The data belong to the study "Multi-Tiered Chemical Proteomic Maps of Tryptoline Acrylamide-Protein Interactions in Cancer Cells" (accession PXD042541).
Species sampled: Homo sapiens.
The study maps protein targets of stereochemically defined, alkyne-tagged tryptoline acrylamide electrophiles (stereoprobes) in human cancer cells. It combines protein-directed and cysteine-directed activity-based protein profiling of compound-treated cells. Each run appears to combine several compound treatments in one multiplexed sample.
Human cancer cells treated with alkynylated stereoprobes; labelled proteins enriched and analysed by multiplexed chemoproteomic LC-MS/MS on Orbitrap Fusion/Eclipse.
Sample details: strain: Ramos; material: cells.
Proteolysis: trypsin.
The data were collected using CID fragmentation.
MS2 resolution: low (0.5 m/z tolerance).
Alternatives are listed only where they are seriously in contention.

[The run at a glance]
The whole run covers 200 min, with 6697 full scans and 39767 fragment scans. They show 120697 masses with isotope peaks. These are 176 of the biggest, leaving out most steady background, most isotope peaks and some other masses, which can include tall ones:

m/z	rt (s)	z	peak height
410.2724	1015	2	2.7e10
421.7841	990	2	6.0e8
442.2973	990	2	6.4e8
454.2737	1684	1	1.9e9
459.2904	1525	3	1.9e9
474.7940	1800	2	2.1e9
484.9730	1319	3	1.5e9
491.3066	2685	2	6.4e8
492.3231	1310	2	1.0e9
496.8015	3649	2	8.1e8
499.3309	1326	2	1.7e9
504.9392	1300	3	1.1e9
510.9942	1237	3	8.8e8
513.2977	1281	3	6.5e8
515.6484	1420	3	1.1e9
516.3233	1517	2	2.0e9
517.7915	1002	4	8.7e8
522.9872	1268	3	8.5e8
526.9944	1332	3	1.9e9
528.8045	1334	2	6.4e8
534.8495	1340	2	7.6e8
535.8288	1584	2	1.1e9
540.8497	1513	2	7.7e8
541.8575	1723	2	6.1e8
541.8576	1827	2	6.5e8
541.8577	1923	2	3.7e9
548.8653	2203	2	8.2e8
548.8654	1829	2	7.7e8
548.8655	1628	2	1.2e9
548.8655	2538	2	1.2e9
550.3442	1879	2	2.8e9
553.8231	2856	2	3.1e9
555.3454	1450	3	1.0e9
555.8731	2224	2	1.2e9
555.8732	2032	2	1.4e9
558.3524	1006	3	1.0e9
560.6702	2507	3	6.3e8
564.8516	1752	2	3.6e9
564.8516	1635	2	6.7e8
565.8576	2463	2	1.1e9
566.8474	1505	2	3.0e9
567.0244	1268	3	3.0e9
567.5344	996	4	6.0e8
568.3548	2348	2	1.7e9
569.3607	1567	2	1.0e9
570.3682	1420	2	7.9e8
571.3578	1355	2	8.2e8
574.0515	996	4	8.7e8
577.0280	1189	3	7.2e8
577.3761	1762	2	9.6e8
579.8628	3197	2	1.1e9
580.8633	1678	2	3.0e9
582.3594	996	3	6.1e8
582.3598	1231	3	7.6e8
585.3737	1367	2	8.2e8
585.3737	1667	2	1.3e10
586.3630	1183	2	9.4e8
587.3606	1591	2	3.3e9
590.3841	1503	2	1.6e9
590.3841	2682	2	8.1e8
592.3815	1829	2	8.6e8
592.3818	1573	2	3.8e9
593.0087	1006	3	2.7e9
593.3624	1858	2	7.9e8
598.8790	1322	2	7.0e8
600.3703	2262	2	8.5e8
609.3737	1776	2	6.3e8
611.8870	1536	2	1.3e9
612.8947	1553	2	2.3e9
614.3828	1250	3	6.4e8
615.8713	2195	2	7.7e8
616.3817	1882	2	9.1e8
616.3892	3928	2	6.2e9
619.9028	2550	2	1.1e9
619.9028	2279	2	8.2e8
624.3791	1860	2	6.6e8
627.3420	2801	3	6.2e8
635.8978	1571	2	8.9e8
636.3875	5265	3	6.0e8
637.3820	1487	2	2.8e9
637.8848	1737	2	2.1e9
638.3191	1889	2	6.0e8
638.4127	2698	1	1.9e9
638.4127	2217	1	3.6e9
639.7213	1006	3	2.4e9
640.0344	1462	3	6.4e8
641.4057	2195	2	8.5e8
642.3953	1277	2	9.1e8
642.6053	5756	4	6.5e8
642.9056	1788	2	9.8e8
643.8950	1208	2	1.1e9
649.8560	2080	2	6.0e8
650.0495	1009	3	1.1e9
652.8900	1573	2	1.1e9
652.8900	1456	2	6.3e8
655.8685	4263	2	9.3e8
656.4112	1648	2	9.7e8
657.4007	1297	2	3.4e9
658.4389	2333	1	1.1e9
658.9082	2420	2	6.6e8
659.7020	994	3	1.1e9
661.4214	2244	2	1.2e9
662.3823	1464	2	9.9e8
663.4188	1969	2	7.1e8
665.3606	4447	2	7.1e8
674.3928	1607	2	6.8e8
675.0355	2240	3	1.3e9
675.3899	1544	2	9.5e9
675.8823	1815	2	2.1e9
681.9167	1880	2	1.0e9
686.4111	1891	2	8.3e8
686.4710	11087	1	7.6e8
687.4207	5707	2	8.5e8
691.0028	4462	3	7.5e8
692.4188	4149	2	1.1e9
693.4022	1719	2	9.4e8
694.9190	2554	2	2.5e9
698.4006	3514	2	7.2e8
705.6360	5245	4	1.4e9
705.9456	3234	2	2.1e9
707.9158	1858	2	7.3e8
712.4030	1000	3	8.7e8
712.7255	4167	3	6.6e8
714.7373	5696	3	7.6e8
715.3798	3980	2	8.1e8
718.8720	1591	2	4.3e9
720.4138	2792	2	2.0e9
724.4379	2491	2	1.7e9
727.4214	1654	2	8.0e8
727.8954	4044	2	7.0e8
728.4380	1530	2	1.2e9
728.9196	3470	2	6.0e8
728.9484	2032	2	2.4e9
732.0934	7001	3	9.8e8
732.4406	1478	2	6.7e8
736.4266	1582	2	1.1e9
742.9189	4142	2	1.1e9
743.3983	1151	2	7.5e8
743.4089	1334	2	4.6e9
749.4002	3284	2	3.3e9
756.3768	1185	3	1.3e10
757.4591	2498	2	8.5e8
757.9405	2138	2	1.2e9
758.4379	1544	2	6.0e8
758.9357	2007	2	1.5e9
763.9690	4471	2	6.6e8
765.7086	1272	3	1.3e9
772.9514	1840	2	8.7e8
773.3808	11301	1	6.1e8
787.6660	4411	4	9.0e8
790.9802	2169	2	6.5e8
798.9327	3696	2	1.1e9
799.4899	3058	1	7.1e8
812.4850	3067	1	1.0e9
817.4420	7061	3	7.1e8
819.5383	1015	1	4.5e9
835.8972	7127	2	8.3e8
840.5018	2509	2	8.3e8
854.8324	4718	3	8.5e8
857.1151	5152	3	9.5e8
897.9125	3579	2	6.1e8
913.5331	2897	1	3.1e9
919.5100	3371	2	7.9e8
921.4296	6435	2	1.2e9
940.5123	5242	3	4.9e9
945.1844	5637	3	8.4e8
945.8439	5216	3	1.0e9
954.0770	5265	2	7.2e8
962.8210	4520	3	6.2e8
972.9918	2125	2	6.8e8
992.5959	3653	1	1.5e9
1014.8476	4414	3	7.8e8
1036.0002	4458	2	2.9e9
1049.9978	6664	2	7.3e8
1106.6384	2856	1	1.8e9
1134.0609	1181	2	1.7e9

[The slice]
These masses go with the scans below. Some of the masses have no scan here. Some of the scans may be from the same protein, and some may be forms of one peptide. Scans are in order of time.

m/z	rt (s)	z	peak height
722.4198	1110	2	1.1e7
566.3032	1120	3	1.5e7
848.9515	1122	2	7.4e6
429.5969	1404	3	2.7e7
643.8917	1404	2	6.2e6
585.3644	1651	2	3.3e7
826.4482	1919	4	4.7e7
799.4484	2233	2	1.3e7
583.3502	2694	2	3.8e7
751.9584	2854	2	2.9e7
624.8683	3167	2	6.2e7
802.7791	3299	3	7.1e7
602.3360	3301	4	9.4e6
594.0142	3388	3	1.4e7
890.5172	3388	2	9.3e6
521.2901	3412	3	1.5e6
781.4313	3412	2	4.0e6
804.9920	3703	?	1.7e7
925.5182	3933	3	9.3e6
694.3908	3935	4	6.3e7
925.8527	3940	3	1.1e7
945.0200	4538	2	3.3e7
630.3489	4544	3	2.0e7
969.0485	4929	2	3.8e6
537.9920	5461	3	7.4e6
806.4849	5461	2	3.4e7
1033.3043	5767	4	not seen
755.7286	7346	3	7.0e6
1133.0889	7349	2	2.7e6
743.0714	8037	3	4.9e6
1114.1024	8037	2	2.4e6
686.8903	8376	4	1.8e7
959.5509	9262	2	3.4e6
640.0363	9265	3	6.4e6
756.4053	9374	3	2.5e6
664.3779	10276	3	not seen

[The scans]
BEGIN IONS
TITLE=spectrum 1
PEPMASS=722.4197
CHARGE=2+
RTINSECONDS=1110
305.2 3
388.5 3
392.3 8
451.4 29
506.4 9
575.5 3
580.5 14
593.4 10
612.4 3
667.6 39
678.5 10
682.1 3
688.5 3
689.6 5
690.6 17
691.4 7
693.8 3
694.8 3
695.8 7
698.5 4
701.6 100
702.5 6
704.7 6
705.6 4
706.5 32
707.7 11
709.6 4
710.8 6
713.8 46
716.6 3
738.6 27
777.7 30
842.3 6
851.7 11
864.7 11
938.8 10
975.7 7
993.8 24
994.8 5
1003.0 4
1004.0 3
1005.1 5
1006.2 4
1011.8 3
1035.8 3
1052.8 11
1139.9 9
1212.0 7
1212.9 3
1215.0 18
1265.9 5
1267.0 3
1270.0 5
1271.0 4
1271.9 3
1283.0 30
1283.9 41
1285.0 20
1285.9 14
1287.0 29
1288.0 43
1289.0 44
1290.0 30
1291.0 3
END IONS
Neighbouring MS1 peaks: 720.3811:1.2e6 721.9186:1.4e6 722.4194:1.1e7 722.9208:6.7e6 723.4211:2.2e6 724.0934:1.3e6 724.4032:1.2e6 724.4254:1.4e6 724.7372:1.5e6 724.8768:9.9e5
Peak labels: 713.8 precursor-18(2+), 667.6 y3, 706.5 b4, 777.7 b5, 451.4 y1, 738.6 y4, 993.8 b7, 580.5 y2, 864.7 b6, 851.7 y5, 707.7 b4 isotope, 1052.8 y7, 938.8 y6, 678.5 a4, 593.4 b3, 506.4 b2, 392.3 b1, 975.7 b7-18, 994.8 b7 isotope, 689.6 b4-17, 1035.8 y7-17, 575.5 b3-18, 688.5 b4-18
Leading candidate: [TMTpro]-SNSLASEK[TMTpro] [0.99]
Source protein: TBC1 domain family member 4 (TBC1D4, O60343)

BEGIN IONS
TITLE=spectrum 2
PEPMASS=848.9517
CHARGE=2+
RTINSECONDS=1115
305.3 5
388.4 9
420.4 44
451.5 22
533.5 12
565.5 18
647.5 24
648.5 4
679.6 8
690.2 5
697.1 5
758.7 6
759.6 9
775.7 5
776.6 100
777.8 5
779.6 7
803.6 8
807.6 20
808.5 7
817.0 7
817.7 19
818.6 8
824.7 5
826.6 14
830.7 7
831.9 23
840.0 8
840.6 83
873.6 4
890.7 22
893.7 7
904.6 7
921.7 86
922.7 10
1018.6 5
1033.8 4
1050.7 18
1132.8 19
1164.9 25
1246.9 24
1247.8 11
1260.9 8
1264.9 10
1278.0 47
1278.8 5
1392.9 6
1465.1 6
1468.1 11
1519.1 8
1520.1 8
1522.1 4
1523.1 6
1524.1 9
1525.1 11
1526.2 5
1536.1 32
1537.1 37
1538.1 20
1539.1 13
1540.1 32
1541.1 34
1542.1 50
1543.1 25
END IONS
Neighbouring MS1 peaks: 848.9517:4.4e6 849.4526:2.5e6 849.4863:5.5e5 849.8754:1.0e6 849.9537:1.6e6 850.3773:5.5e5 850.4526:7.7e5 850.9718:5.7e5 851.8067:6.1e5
Peak labels: 776.6 y4, 921.7 b5, 1278.0 y8, 420.4 b1, 1164.9 y7, 647.5 b3, 1246.9 b8, 890.7 y5, 451.5 y1, 807.6 b4, 1132.8 b7, 1050.7 y6, 565.5 y2, 533.5 b2, 1247.8 b8 isotope, 922.7 b5 isotope, 759.6 y4-17, 1260.9 y8-17, 679.6 y3, 893.7 a5, 904.6 b5-17, 779.6 a4, 808.5 b4 isotope, 758.7 y4-18, 1278.8 y8 isotope, 1018.6 b6, 777.8 y4 isotope, 1033.8 y6-17, 648.5 b3 isotope, 873.6 y5-17
Leading candidate: [TMTpro]-DLNC[Carbamidomethyl]NPNNK[TMTpro] [0.99]
Source protein: TBC1 domain family member 4 (TBC1D4, O60343)

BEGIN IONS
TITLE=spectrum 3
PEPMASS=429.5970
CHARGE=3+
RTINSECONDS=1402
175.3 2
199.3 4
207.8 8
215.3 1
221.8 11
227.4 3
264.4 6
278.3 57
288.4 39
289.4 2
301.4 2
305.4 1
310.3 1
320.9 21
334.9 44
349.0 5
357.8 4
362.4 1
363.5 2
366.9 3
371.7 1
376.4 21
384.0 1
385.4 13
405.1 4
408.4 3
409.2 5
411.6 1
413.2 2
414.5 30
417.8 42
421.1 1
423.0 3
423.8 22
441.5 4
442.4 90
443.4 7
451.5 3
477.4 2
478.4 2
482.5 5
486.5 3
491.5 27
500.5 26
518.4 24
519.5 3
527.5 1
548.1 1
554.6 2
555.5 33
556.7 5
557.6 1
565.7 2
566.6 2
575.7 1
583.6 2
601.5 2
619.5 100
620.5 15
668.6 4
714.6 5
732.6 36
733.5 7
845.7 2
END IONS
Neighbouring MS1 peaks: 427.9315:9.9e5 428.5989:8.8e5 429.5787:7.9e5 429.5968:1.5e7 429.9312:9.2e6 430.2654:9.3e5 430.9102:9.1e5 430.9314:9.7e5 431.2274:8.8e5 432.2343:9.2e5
Peak labels: 619.5 y5, 442.4 b1, 278.3 b2(2+), 334.9 b3(2+), 288.4 y2, 732.6 y6, 555.5 b2, 414.5 y7-18(2+) or a1, 491.5 b6-18(2+), 500.5 b6(2+), 518.4 y4, 376.4 b4-18(2+), 620.5 y5 isotope, 385.4 b4(2+), 221.8 b1(2+), 733.5 y6 isotope, 443.4 b1 isotope, 556.7 b2 isotope, 714.6 y6-18, 668.6 b3, 519.5 y4 isotope, 366.9 y6(2+), 845.7 y7, 175.3 y1, 601.5 y5-18
Leading candidate: [TMTpro]-HILTTELR [0.99]
Source protein: Transformation/transcription domain-associated protein (TRRAP, Q9Y4A5)

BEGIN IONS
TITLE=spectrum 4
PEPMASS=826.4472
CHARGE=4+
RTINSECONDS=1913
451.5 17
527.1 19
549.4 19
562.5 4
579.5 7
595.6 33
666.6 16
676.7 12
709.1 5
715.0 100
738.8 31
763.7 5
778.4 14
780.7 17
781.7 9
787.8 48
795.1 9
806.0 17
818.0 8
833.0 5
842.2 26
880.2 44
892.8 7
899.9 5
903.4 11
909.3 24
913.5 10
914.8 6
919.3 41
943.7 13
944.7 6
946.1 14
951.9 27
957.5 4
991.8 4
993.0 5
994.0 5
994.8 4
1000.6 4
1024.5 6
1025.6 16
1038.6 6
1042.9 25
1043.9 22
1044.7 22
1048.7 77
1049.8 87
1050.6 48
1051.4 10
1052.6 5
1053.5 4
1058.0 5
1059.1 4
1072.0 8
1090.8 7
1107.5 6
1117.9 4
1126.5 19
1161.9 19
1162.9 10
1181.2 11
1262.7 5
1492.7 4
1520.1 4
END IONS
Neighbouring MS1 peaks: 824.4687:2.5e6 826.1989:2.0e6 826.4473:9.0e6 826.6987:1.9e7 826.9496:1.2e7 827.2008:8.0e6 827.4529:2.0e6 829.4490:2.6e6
Peak labels: 715.0 b11(3+), 787.8 b13(3+), 880.2 b15(3+), 919.3 y16(3+), 738.8 b12(3+), 842.2 b14(3+), 549.4 b2, 1126.5 y14(2+), 527.1 b4(2+), 1161.9 y7, 451.5 y1, 780.7 y4, 666.6 y3, 943.7 y5, 676.7 b10(3+), 1162.9 y7 isotope, 781.7 y4 isotope, 1072.0 b11(2+), 818.0 y11(2+), 892.8 b8(2+), 1090.8 y6, 579.5 y2, 1107.5 b12(2+), 944.7 y5 isotope, 562.5 y2-17
Leading candidate: [TMTpro]-EDAK[TMTpro]PSK[TMTpro]DNEDAFYNSQK[TMTpro] [0.99]
Source protein: TBC1 domain family member 4 (TBC1D4, O60343)

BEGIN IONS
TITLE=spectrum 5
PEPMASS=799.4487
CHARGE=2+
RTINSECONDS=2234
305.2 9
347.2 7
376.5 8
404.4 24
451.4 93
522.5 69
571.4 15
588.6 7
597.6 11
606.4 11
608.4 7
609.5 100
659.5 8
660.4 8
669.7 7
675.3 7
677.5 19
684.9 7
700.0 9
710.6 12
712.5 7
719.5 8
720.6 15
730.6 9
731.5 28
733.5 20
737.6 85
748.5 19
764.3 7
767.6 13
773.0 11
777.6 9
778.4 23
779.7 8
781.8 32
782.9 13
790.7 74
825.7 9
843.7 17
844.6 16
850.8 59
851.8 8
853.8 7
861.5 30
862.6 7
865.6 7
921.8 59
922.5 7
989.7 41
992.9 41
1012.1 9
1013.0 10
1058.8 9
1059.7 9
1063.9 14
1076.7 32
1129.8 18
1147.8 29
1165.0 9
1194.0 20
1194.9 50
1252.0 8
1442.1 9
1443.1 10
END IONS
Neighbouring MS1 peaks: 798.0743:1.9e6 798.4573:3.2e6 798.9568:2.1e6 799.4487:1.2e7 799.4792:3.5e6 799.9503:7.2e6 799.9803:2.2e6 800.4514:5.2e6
Peak labels: 609.5 y3, 451.4 y1, 737.6 y4, 790.7 precursor-18(2+), 522.5 y2, 850.8 y5, 921.8 y6, 989.7 b10, 992.9 y7, 1076.7 b11, 861.5 b9, 1147.8 b12 or y9-17, 731.5 b8-17, 677.5 b7, 748.5 b8, 1129.8 b12-18, 843.7 b9-18, 720.6 y4-17 or a8, 1063.9 y8, 606.4 b6, 1165.0 y9, 730.6 b8-18, 700.0 y11(2+), 851.8 y5 isotope, 660.4 b7-17, 719.5 y4-18, 659.5 b7-18, 588.6 b6-18, 862.6 b9 isotope, 347.2 b3
Leading candidate: QAFSTAAALQSAK[TMTpro] [0.99]
Source protein: TBC1 domain family member 4 (TBC1D4, O60343)

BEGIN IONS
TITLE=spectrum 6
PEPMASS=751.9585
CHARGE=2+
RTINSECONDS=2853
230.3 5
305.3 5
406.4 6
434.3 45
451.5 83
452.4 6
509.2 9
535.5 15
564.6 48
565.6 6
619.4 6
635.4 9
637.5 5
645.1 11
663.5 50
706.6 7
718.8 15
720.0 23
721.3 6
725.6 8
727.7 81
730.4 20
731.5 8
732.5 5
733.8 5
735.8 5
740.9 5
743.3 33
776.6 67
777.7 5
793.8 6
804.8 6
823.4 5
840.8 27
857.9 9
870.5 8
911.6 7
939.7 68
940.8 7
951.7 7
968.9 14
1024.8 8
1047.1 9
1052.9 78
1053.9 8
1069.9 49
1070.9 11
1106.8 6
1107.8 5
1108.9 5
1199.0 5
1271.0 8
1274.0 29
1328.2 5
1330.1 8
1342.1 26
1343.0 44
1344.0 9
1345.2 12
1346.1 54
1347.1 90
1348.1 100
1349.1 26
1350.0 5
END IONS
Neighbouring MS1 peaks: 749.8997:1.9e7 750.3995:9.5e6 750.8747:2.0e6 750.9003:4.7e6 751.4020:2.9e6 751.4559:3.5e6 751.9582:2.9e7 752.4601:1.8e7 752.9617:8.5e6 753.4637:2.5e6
Peak labels: 451.5 y1, 727.7 y3, 1052.9 b6, 939.7 b5, 776.6 b4, 663.5 b3, 1069.9 y6, 564.6 y2, 434.3 b1, 743.3 precursor-18(2+), 840.8 y4, 535.5 b2, 968.9 y5, 1070.9 y6 isotope, 635.4 a3, 1053.9 b6 isotope, 1024.8 a6, 951.7 y5-17, 940.8 b5 isotope, 911.6 a5, 406.4 a1, 452.4 y1 isotope, 565.6 y2 isotope, 777.7 b4 isotope
Leading candidate: [TMTpro]-ETQIYIK[TMTpro] [0.99]
Source protein: Transformation/transcription domain-associated protein (TRRAP, Q9Y4A5)

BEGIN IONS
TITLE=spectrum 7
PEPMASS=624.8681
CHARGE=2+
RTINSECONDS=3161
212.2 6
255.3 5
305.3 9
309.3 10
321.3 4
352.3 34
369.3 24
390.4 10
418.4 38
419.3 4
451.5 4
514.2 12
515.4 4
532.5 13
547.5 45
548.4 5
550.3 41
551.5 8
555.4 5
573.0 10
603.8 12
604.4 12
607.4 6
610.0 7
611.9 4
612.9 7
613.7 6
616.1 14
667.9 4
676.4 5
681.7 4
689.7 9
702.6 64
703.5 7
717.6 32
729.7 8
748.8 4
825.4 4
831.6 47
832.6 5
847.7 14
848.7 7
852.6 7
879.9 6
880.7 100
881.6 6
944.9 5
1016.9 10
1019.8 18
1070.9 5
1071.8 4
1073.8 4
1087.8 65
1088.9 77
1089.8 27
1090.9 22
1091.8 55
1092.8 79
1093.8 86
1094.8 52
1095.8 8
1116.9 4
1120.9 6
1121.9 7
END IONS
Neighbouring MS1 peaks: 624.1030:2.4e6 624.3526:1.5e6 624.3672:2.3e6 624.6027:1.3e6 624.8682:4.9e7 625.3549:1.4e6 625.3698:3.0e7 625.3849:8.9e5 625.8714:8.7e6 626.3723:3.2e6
Peak labels: 880.7 b5, 702.6 y6, 831.6 y7, 547.5 b2, 418.4 b1, 717.6 b4, 369.3 y3, 616.1 precursor-18(2+), 532.5 y4, 604.4 b3, 390.4 a1, 703.5 y6 isotope, 881.6 b5 isotope, 255.3 y2-17, 548.4 b2 isotope, 832.6 y7 isotope, 419.3 b1 isotope
Leading candidate: [TMTpro]-IEGLYPPR [0.99]
Source protein: TBC1 domain family member 4 (TBC1D4, O60343)

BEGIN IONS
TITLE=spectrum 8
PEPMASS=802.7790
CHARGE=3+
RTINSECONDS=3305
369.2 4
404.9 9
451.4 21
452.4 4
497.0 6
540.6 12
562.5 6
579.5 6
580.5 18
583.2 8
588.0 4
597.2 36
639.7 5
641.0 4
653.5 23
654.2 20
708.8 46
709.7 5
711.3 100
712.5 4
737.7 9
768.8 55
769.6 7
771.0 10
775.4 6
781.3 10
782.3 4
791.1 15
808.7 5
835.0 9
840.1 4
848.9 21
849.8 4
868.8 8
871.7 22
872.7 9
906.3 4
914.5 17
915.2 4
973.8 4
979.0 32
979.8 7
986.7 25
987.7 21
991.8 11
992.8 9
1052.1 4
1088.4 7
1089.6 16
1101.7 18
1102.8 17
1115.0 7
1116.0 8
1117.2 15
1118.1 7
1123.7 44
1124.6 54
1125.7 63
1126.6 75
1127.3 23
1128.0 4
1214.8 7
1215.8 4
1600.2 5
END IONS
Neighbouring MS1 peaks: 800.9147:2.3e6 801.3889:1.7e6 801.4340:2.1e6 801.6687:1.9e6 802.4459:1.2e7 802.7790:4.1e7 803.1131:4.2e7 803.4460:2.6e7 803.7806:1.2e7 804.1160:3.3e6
Peak labels: 711.3 b8(2+) or y3, 768.8 b9(2+), 597.2 b6(2+), 979.0 b12(2+), 986.7 y5, 653.5 b7(2+), 871.7 y4, 848.9 b10(2+), 451.4 y1, 1101.7 y6, 580.5 y2, 914.5 b11(2+), 791.1 y11-18(2+), 540.6 b5(2+), 872.7 y4 isotope, 404.9 b2(2+), 737.7 b1, 1214.8 y7, 497.0 b4(2+), 562.5 y2-18, 808.7 b2, 452.4 y1 isotope, 588.0 b6-18(2+), 1215.8 y7 isotope
Leading candidate: [TMTpro]-K[TMTpro]APSSLIDDC[Carbamidomethyl]MEK[TMTpro] [0.99]
Source protein: TBC1 domain family member 4 (TBC1D4, O60343)

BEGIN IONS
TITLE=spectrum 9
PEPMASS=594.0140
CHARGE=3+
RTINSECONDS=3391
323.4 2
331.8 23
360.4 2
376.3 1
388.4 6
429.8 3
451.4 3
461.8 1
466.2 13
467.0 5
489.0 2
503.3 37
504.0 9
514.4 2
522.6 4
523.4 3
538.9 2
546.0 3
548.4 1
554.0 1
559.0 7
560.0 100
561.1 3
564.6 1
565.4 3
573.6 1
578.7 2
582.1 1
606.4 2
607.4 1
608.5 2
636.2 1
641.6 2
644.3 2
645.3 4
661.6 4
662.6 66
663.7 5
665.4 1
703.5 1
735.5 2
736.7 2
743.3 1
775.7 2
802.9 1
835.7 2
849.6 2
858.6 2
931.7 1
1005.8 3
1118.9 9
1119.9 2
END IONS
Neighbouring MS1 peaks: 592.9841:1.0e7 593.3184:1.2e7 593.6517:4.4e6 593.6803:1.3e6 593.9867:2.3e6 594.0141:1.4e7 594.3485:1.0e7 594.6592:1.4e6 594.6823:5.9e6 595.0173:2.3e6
Peak labels: 560.0 b8(2+), 662.6 y3, 503.3 b7(2+), 331.8 y3(2+), 1118.9 b8, 388.4 y4(2+), 663.7 y3 isotope, 429.8 b6(2+), 451.4 y1, 565.4 y2, 1005.8 b7, 641.6 b4-18, 1119.9 b8 isotope
Leading candidate: [TMTpro]-APGEAQFIPNK[TMTpro] [0.99]
Source protein: Transformation/transcription domain-associated protein (TRRAP, Q9Y4A5)

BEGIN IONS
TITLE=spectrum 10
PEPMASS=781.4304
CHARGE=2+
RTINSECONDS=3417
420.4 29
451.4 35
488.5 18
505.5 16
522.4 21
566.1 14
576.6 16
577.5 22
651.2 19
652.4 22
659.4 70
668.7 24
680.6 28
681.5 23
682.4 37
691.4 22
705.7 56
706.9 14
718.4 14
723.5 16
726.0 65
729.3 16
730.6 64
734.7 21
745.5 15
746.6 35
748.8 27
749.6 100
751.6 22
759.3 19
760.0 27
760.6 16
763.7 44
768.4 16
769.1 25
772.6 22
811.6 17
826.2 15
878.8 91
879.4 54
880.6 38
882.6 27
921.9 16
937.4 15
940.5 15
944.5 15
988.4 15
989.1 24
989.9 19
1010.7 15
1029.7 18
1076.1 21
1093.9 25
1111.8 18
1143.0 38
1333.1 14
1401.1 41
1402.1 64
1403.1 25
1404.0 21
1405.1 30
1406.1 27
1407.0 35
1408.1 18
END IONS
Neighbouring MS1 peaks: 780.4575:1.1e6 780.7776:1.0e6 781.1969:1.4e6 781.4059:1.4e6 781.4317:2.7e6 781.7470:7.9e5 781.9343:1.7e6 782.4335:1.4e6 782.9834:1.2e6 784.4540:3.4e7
Peak labels: 1143.0 y7, 682.4 y3, 451.4 y1, 420.4 b1, 680.6 b3, 882.6 y5, 751.6 b4, 772.6 precursor-18(2+), 652.4 a3, 522.4 y2, 1029.7 y6, 1111.8 b7, 811.6 y4, 505.5 a2 or y2-17
Leading candidate: [TMTpro]-DLFAEC[Carbamidomethyl]AK[TMTpro] [0.99]
Source protein: General transcription factor IIH subunit 1 (GTF2H1, P32780)

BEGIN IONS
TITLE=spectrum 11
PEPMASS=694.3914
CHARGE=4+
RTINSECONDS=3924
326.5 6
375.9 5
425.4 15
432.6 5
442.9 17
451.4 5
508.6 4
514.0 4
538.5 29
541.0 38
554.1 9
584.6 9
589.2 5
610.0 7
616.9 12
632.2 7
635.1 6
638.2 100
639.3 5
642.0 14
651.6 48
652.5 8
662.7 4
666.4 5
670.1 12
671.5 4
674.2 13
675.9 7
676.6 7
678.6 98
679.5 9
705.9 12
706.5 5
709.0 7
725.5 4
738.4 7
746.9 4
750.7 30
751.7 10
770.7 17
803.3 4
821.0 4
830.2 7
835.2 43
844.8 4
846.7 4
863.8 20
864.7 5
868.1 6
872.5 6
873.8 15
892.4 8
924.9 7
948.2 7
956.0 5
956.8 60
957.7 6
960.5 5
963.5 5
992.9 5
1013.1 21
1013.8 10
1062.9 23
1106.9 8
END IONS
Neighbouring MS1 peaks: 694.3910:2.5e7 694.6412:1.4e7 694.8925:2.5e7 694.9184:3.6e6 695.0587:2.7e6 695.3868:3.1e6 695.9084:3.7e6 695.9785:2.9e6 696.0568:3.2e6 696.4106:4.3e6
Peak labels: 956.8 b11(2+), 651.6 y5, 835.2 b9(2+), 541.0 b4(2+), 750.7 y6, 538.5 y4, 1062.9 b13(2+), 1013.1 b12(2+), 863.8 y7, 770.7 b8(2+), 442.9 b2(2+), 425.4 y3, 642.0 b6(2+), 674.2 y11-18(2+), 705.9 b7(2+), 751.7 y6 isotope, 554.1 y9(2+), 584.6 b5(2+), 652.5 y5 isotope, 1106.9 y9, 375.9 y6(2+), 992.9 y8, 864.7 y7 isotope, 846.7 y7-17
Leading candidate: [TMTpro]-M[Oxidation]K[TMTpro]PVSDQEENELVILHLR [0.99]
Source protein: TBC1 domain family member 4 (TBC1D4, O60343)

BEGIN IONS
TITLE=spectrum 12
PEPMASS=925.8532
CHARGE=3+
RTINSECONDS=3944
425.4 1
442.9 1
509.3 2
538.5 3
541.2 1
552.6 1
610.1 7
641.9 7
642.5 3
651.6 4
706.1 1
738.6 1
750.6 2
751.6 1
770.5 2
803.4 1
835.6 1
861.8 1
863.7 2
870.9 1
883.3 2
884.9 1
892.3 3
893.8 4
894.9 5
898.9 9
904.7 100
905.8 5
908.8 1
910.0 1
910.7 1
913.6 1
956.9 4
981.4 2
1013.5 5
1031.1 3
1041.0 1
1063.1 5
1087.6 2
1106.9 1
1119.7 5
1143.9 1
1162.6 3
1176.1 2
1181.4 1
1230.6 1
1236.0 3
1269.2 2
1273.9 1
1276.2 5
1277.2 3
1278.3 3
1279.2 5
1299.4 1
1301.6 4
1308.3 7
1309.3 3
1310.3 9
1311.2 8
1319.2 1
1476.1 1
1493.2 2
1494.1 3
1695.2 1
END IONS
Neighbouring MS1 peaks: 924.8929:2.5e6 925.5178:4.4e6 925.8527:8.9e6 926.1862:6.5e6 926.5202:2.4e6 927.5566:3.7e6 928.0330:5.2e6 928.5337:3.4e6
Peak labels: 641.9 b6(2+), 651.6 y5, 956.9 b11(2+), 538.5 y4, 892.3 b10(2+), 863.7 y7, 770.5 b8(2+)
Leading candidate: [TMTpro]-M[Oxidation]K[TMTpro]PVSDQEENELVILHLR with an M+1 precursor [0.75]; alternatively [TMTpro]-M[Oxidation]K[TMTpro]PVSDQ[Deamidated]EENELVILHLR [0.20]
Deamidation and a 13C precursor both add about 1 Da.
Source protein: TBC1 domain family member 4 (TBC1D4, O60343)

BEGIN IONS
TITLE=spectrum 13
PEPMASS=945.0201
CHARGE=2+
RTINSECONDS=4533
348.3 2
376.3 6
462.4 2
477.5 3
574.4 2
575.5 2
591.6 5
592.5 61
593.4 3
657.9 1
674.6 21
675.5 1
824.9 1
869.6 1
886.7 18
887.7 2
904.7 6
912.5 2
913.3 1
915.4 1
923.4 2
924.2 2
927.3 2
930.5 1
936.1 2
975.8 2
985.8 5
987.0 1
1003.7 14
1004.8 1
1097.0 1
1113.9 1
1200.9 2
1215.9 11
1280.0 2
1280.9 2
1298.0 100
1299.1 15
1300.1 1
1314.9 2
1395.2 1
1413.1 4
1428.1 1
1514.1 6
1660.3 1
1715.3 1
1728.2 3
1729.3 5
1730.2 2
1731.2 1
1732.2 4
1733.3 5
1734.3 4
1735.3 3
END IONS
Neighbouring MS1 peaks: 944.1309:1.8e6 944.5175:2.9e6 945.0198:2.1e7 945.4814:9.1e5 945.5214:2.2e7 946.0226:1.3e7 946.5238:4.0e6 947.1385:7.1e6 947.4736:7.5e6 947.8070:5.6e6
Peak labels: 1298.0 y12, 592.5 b3, 674.6 y6, 886.7 y8 or b6-18, 1299.1 y12 isotope, 1003.7 b7, 1215.9 b9, 1514.1 y14, 904.7 b6, 376.3 b1, 1413.1 y13, 593.4 b3 isotope, 477.5 b2, 462.4 y4, 575.5 y5, 1280.0 y12-18, 348.3 a1, 574.4 b3-18, 1314.9 b10, 1004.8 b7 isotope, 675.5 y6 isotope
Leading candidate: [TMTpro]-ATDPSQVPDVISSIR [0.99]
Source protein: TBC1 domain family member 4 (TBC1D4, O60343)

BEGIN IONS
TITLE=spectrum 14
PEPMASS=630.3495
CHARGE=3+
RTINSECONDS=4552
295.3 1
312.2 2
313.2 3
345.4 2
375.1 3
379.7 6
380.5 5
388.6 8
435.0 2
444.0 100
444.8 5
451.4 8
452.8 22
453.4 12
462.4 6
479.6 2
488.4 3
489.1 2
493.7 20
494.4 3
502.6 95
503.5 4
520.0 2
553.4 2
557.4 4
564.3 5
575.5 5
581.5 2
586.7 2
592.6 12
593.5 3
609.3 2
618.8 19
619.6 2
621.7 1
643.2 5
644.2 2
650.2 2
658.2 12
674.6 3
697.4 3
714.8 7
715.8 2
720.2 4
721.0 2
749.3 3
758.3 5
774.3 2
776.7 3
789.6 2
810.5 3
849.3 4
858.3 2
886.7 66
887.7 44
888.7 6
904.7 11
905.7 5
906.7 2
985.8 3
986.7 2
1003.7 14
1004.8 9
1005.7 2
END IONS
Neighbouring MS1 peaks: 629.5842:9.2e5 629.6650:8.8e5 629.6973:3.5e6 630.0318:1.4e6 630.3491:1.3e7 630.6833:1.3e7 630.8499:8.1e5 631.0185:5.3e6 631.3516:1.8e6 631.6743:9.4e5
Same neutral mass as scan 13, in a different charge state and at about the same time. The peaks in common include scan 13's b3, b6, b7, y4, y5 and y6.
Peak labels: 444.0 y8(2+), 502.6 b7(2+), 886.7 y8, 887.7 y8 isotope, 493.7 y9(2+) or b7-18(2+), 1003.7 b7, 592.6 b3, 658.2 b10(2+), 904.7 b6, 1004.8 b7 isotope, 462.4 y4, 575.5 y5, 905.7 b6 isotope, 776.7 b5, 985.8 y9, 674.6 y6, 593.5 b3 isotope, 986.7 y9 isotope, 789.6 y7
Leading candidate: [TMTpro]-ATDPSQVPDVISSIR [0.99]
Source protein: TBC1 domain family member 4 (TBC1D4, O60343)

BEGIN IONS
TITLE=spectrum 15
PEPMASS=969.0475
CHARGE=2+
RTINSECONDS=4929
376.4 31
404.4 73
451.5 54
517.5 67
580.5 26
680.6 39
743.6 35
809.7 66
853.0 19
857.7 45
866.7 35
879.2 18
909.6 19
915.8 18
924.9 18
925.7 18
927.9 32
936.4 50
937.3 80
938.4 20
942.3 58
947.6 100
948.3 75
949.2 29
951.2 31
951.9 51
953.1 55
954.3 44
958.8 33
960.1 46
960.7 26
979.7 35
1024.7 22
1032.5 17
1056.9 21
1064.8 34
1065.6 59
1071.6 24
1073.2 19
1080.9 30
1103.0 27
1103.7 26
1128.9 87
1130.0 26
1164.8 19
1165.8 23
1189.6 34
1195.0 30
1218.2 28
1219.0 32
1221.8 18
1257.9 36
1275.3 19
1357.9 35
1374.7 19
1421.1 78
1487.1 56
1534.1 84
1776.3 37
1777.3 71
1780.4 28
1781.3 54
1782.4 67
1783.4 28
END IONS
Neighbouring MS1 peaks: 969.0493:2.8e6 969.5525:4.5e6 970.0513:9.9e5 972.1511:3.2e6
Peak labels: 1128.9 y7, 1534.1 y10, 1421.1 y9, 404.4 b1, 517.5 b2, 809.7 b4, 451.5 y1, 960.1 precursor-18(2+), 857.7 y4, 680.6 b3, 1257.9 y8, 1357.9 b9, 979.7 b6, 743.6 y3, 866.7 b5, 958.8 y5, 376.4 a1, 1195.0 b8, 1080.9 b7, 580.5 y2, 1130.0 y7 isotope
Leading candidate: [TMTpro]-VIYEGLTNYEK[TMTpro] [0.99]
Source protein: Transformation/transcription domain-associated protein (TRRAP, Q9Y4A5)

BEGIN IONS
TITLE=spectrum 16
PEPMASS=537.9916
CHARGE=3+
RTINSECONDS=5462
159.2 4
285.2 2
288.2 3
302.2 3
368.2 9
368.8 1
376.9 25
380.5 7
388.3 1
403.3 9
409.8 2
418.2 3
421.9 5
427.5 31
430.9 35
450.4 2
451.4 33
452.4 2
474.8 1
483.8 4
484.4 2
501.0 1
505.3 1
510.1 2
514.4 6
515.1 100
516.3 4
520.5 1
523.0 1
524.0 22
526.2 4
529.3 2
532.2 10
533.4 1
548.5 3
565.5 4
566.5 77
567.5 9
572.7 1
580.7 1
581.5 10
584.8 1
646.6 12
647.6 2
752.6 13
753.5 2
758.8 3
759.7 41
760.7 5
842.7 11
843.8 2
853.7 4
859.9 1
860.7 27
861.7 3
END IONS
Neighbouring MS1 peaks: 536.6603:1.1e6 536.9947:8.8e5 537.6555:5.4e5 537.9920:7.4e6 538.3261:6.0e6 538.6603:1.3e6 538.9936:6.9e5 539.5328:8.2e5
Peak labels: 515.1 b6-18(2+), 566.5 y2, 759.7 b4, 430.9 b5(2+), 451.4 y1, 427.5 y4(2+), 860.7 b5, 376.9 y3(2+), 524.0 b6(2+), 752.6 y3, 646.6 b3, 842.7 b5-18, 567.5 y2 isotope, 380.5 b4(2+), 760.7 b4 isotope, 421.9 b5-18(2+), 483.8 y5(2+), 159.2 imm. W, 853.7 y4, 861.7 b5 isotope, 548.5 y2-18, 452.4 y1 isotope, 753.5 y3 isotope, 647.6 b3 isotope, 843.8 b5-18 isotope
Leading candidate: [TMTpro]-EVLITWDK[TMTpro] [0.99]
Source protein: TBC1 domain family member 4 (TBC1D4, O60343)

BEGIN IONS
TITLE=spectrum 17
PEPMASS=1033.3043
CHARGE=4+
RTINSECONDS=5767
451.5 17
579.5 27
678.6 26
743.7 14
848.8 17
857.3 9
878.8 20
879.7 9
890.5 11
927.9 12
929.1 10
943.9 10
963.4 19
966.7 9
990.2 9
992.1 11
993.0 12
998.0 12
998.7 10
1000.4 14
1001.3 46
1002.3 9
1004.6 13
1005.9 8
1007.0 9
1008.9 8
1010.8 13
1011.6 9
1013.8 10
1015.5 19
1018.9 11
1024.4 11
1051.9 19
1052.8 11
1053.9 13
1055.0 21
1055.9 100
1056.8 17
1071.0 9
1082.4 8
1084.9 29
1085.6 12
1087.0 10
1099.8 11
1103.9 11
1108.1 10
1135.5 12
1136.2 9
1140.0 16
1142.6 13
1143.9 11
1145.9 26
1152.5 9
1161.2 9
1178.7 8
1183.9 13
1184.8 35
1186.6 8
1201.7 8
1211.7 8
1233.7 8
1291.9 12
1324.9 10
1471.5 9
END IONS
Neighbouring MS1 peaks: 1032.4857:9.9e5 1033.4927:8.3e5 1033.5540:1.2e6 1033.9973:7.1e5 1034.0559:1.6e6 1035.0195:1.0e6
Peak labels: 1055.9 b15(2+), 579.5 y2, 678.6 y3, 878.8 y5, 451.5 y1, 1010.8 y15(2+), 1291.9 b19(2+), 992.1 b14(2+), 879.7 y5 isotope, 1211.7 b5
Leading candidate: [TMTpro]-K[TMTpro]TQ[Deamidated]EDTSSPLSAAGQPENMDSQQLVSLVQK[TMTpro] [0.35]; alternatively [TMTpro]-K[TMTpro]TQEDTSSPLSAAGQPENMDSQQLVSLVQK[TMTpro] with an M+1 precursor [0.30]
Source protein: Transformation/transcription domain-associated protein (TRRAP, Q9Y4A5), if the peptide is right

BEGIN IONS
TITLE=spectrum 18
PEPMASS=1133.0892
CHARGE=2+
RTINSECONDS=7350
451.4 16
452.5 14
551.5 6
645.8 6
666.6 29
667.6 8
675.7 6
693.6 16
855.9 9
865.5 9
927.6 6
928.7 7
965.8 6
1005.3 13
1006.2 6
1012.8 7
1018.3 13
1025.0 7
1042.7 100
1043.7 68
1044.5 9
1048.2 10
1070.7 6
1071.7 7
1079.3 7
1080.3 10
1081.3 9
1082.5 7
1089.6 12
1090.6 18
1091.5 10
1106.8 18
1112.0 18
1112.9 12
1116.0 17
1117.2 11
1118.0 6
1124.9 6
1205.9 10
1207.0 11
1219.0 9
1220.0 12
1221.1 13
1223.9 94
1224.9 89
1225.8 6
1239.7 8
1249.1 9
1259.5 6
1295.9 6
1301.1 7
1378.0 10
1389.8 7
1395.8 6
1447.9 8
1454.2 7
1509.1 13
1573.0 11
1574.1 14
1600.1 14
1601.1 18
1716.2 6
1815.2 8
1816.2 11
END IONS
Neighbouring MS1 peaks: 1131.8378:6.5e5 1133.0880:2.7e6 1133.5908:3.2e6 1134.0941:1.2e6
Peak labels: 1042.7 b6, 1223.9 y8, 1224.9 y8 isotope, 1043.7 b6 isotope, 666.6 b3, 1601.1 y11 isotope, 451.4 y1, 693.6 y3, 1600.1 y11, 1574.1 b11 isotope, 452.5 b1, 1573.0 b11, 1205.9 y8-18, 667.6 b3 isotope, 1012.8 y6, 927.6 b5, 675.7 y3-18, 551.5 b2
Leading candidate: [TMTpro]-FVDFNDPNFGDELK[TMTpro] [0.99]
Source protein: Transformation/transcription domain-associated protein (TRRAP, Q9Y4A5)

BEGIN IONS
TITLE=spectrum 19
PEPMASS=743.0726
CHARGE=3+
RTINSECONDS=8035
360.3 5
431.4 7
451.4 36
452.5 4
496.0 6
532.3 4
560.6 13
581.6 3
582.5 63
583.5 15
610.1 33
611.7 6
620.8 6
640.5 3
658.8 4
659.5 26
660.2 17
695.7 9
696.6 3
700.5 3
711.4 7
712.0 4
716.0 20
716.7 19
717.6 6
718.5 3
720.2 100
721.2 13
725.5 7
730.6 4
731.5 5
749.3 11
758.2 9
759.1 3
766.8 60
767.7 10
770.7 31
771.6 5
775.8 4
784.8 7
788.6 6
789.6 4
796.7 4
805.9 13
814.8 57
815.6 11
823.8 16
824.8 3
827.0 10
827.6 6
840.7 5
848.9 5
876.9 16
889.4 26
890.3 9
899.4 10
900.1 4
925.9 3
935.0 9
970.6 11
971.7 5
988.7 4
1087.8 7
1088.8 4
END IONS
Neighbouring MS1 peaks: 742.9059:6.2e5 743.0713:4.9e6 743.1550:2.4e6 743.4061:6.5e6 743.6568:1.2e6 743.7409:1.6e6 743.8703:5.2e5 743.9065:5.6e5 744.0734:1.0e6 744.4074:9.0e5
Peak labels: 720.2 y10(2+), 582.5 y2, 766.8 b15(2+), 814.8 b16-18(2+), 451.4 y1, 889.4 b9 or b17(2+), 716.7 b14(2+), 823.8 b16(2+), 583.5 y2 isotope, 970.6 b10-18, 899.4 y14(2+), 695.7 y3, 935.0 y15(2+), 758.2 b15-18(2+), 784.8 y12(2+), 431.4 b4, 1087.8 b11, 788.6 b8, 360.3 b3, 971.7 b10-18 isotope, 532.3 b5, 1088.8 b11 isotope, 796.7 y4, 988.7 b10, 452.5 y1 isotope, 696.6 y3 isotope
Leading candidate: [Acetyl]-AFVATQGATVVDQTTLMK[TMTpro] [0.99]
Source protein: Transformation/transcription domain-associated protein (TRRAP, Q9Y4A5)

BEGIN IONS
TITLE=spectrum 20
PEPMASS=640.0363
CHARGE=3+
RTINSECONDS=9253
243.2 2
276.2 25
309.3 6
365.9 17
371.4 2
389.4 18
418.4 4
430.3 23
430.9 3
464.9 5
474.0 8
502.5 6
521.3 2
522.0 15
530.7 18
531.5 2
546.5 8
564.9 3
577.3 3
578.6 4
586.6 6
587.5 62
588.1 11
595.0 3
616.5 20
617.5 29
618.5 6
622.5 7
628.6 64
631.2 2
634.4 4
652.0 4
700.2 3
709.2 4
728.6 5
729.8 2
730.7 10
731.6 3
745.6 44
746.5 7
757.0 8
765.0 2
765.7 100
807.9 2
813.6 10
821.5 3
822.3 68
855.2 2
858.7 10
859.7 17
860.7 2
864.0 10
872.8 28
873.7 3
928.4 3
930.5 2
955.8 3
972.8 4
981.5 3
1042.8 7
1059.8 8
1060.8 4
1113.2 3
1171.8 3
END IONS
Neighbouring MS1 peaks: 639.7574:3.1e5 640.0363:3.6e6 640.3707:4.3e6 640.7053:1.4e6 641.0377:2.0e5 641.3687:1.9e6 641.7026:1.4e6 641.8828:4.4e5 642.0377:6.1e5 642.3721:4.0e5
Peak labels: 765.7 b11(2+), 822.3 b12(2+), 587.5 b8(2+), 745.6 y6, 617.5 b3, 872.8 b13(2+), 276.2 y2, 616.5 y5, 389.4 y3, 530.7 y9(2+), 859.7 b5, 365.9 b4(2+), 730.7 b4, 858.7 y7, 474.0 b6(2+), 1059.8 y9, 546.5 b2, 746.5 y6 isotope, 618.5 b3 isotope, 502.5 y4, 418.4 b1, 972.8 y8, 595.0 y10(2+), 731.6 b4 isotope, 1171.8 y10-17, 371.4 y3-18, 860.7 b5 isotope
Leading candidate: [TMTpro]-IQALESNLENLLTR [0.99]
Source protein: TBC1 domain family member 4 (TBC1D4, O60343)

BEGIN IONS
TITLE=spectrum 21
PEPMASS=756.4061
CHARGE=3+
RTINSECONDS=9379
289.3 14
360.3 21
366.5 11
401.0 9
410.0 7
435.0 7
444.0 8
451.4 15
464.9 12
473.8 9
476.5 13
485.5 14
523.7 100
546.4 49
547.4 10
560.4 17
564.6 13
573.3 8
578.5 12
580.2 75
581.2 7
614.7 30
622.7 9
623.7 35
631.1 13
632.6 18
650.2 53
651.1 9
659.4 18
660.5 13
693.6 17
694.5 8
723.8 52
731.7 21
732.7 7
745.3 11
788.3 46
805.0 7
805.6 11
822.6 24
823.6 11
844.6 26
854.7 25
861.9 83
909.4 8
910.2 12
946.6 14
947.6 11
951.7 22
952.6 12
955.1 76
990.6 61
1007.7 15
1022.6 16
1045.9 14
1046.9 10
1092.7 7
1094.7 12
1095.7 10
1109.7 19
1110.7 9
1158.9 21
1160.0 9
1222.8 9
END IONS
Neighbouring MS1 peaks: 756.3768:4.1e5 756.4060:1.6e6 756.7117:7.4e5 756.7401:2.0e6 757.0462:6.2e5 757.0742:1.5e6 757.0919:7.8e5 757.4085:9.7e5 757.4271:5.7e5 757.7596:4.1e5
Peak labels: 523.7 b7(2+), 861.9 b13(2+), 580.2 b8(2+), 650.2 b10-18(2+), 723.8 b11(2+), 546.4 y4, 788.3 b12(2+), 623.7 b9(2+), 822.6 y6, 951.7 y7, 731.7 b4, 1158.9 b8, 360.3 y3, 1109.7 y9, 632.6 b3, 659.4 b10(2+), 693.6 y5, 1022.6 y8, 289.3 y2, 1045.9 b7, 946.6 b6, 476.5 y7(2+), 952.6 y7 isotope, 823.6 y6 isotope, 1046.9 b7 isotope, 547.4 y4 isotope, 1110.7 y9 isotope, 1222.8 y10, 1160.0 b8 isotope, 694.5 y5 isotope, 732.7 b4 isotope, 1092.7 y9-17, 410.0 b5(2+)
Leading candidate: [TMTpro]-DLVVSQVISAEEFWANR [0.99]
Source protein: General transcription factor IIH subunit 1 (GTF2H1, P32780)

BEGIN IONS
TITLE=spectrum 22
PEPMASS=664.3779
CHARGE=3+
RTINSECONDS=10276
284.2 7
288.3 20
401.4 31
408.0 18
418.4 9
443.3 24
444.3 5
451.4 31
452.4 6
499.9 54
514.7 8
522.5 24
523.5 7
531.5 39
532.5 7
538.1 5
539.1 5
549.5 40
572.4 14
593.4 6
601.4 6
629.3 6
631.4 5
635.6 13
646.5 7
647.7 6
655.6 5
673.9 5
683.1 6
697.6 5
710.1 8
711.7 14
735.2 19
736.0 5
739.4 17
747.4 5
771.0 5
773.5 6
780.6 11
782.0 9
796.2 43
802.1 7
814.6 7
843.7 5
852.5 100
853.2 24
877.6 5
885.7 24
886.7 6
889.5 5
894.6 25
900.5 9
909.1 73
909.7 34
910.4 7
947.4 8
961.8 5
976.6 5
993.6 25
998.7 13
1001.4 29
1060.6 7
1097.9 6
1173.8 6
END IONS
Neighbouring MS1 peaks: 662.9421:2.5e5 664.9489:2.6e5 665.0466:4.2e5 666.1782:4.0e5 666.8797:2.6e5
Peak labels: 852.5 b13(2+), 909.1 b14(2+), 499.9 b7(2+), 796.2 b12(2+), 549.5 b8(2+), 531.5 b2, 401.4 y3, 993.6 y8, 894.6 y7, 885.7 b6, 288.3 y2, 408.0 b5(2+), 739.4 b11(2+), 998.7 b7, 780.6 y6, 418.4 b1, 514.7 y4, 814.6 b5, 532.5 b2 isotope, 1097.9 b8, 886.7 b6 isotope, 976.6 y8-17, 843.7 b13-18(2+)
Leading candidate: [TMTpro]-LLPADALVNC[Trioxidation]DLLLR [0.90]
Source protein: TBC1 domain family member 4 (TBC1D4, O60343)

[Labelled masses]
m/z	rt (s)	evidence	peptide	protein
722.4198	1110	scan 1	[TMTpro]-SNSLASEK[TMTpro]	TBC1D4
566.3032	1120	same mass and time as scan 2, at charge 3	[TMTpro]-DLNC[Carbamidomethyl]NPNNK[TMTpro]	TBC1D4
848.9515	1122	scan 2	[TMTpro]-DLNC[Carbamidomethyl]NPNNK[TMTpro]	TBC1D4
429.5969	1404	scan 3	[TMTpro]-HILTTELR	TRRAP
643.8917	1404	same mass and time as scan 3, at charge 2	[TMTpro]-HILTTELR	TRRAP
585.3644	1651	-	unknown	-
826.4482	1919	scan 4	[TMTpro]-EDAK[TMTpro]PSK[TMTpro]DNEDAFYNSQK[TMTpro]	TBC1D4
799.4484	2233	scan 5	QAFSTAAALQSAK[TMTpro]	TBC1D4
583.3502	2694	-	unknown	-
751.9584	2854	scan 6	[TMTpro]-ETQIYIK[TMTpro]	TRRAP
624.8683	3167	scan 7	[TMTpro]-IEGLYPPR	TBC1D4
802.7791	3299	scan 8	[TMTpro]-K[TMTpro]APSSLIDDC[Carbamidomethyl]MEK[TMTpro]	TBC1D4
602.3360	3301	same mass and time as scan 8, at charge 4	[TMTpro]-K[TMTpro]APSSLIDDC[Carbamidomethyl]MEK[TMTpro]	TBC1D4
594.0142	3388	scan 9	[TMTpro]-APGEAQFIPNK[TMTpro]	TRRAP
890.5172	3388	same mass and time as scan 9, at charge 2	[TMTpro]-APGEAQFIPNK[TMTpro]	TRRAP
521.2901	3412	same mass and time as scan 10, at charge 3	[TMTpro]-DLFAEC[Carbamidomethyl]AK[TMTpro]	GTF2H1
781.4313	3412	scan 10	[TMTpro]-DLFAEC[Carbamidomethyl]AK[TMTpro]	GTF2H1
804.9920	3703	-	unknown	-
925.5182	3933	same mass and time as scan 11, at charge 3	[TMTpro]-M[Oxidation]K[TMTpro]PVSDQEENELVILHLR	TBC1D4
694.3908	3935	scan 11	[TMTpro]-M[Oxidation]K[TMTpro]PVSDQEENELVILHLR	TBC1D4
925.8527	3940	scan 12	[TMTpro]-M[Oxidation]K[TMTpro]PVSDQEENELVILHLR with an M+1 precursor (uncertain)	TBC1D4
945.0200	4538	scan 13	[TMTpro]-ATDPSQVPDVISSIR	TBC1D4
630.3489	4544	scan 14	[TMTpro]-ATDPSQVPDVISSIR	TBC1D4
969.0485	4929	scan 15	[TMTpro]-VIYEGLTNYEK[TMTpro]	TRRAP
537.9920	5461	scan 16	[TMTpro]-EVLITWDK[TMTpro]	TBC1D4
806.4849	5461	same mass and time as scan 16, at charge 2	[TMTpro]-EVLITWDK[TMTpro]	TBC1D4
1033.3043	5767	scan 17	[TMTpro]-K[TMTpro]TQ[Deamidated]EDTSSPLSAAGQPENMDSQQLVSLVQK[TMTpro] (only a guess)	TRRAP, if the peptide is right
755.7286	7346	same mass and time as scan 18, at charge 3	[TMTpro]-FVDFNDPNFGDELK[TMTpro]	TRRAP
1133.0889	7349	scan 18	[TMTpro]-FVDFNDPNFGDELK[TMTpro]	TRRAP
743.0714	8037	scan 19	[Acetyl]-AFVATQGATVVDQTTLMK[TMTpro]	TRRAP
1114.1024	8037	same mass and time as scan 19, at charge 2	[Acetyl]-AFVATQGATVVDQTTLMK[TMTpro]	TRRAP
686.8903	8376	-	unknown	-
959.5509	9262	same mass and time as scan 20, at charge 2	[TMTpro]-IQALESNLENLLTR	TBC1D4
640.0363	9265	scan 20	[TMTpro]-IQALESNLENLLTR	TBC1D4
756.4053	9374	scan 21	[TMTpro]-DLVVSQVISAEEFWANR	GTF2H1
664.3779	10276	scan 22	[TMTpro]-LLPADALVNC[Trioxidation]DLLLR	TBC1D4

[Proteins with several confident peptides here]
- Scans 1, 2, 4, 5, 7, 8, 11, 12, 13, 14, 16, 20 and 22: 11 peptides of TBC1 domain family member 4 (TBC1D4, O60343). These scans cover residues 161-175, 184-201, 216-228, 435-447, 468-475, 502-519, 595-602, 888-895, 1227-1240 and 1268-1291 of its 1298 residues.
- Scans 3, 6, 9, 15, 18 and 19: 6 peptides of Transformation/transcription domain-associated protein (TRRAP, Q9Y4A5). These scans cover residues 2-19, 337-344, 569-579, 585-591, 1756-1769 and 2249-2259 of its 3859 residues. Scan 17 may belong here too.
- Scans 10 and 21: 2 peptides of General transcription factor IIH subunit 1 (GTF2H1, P32780). These scans cover residues 130-146 and 241-248 of its 548 residues.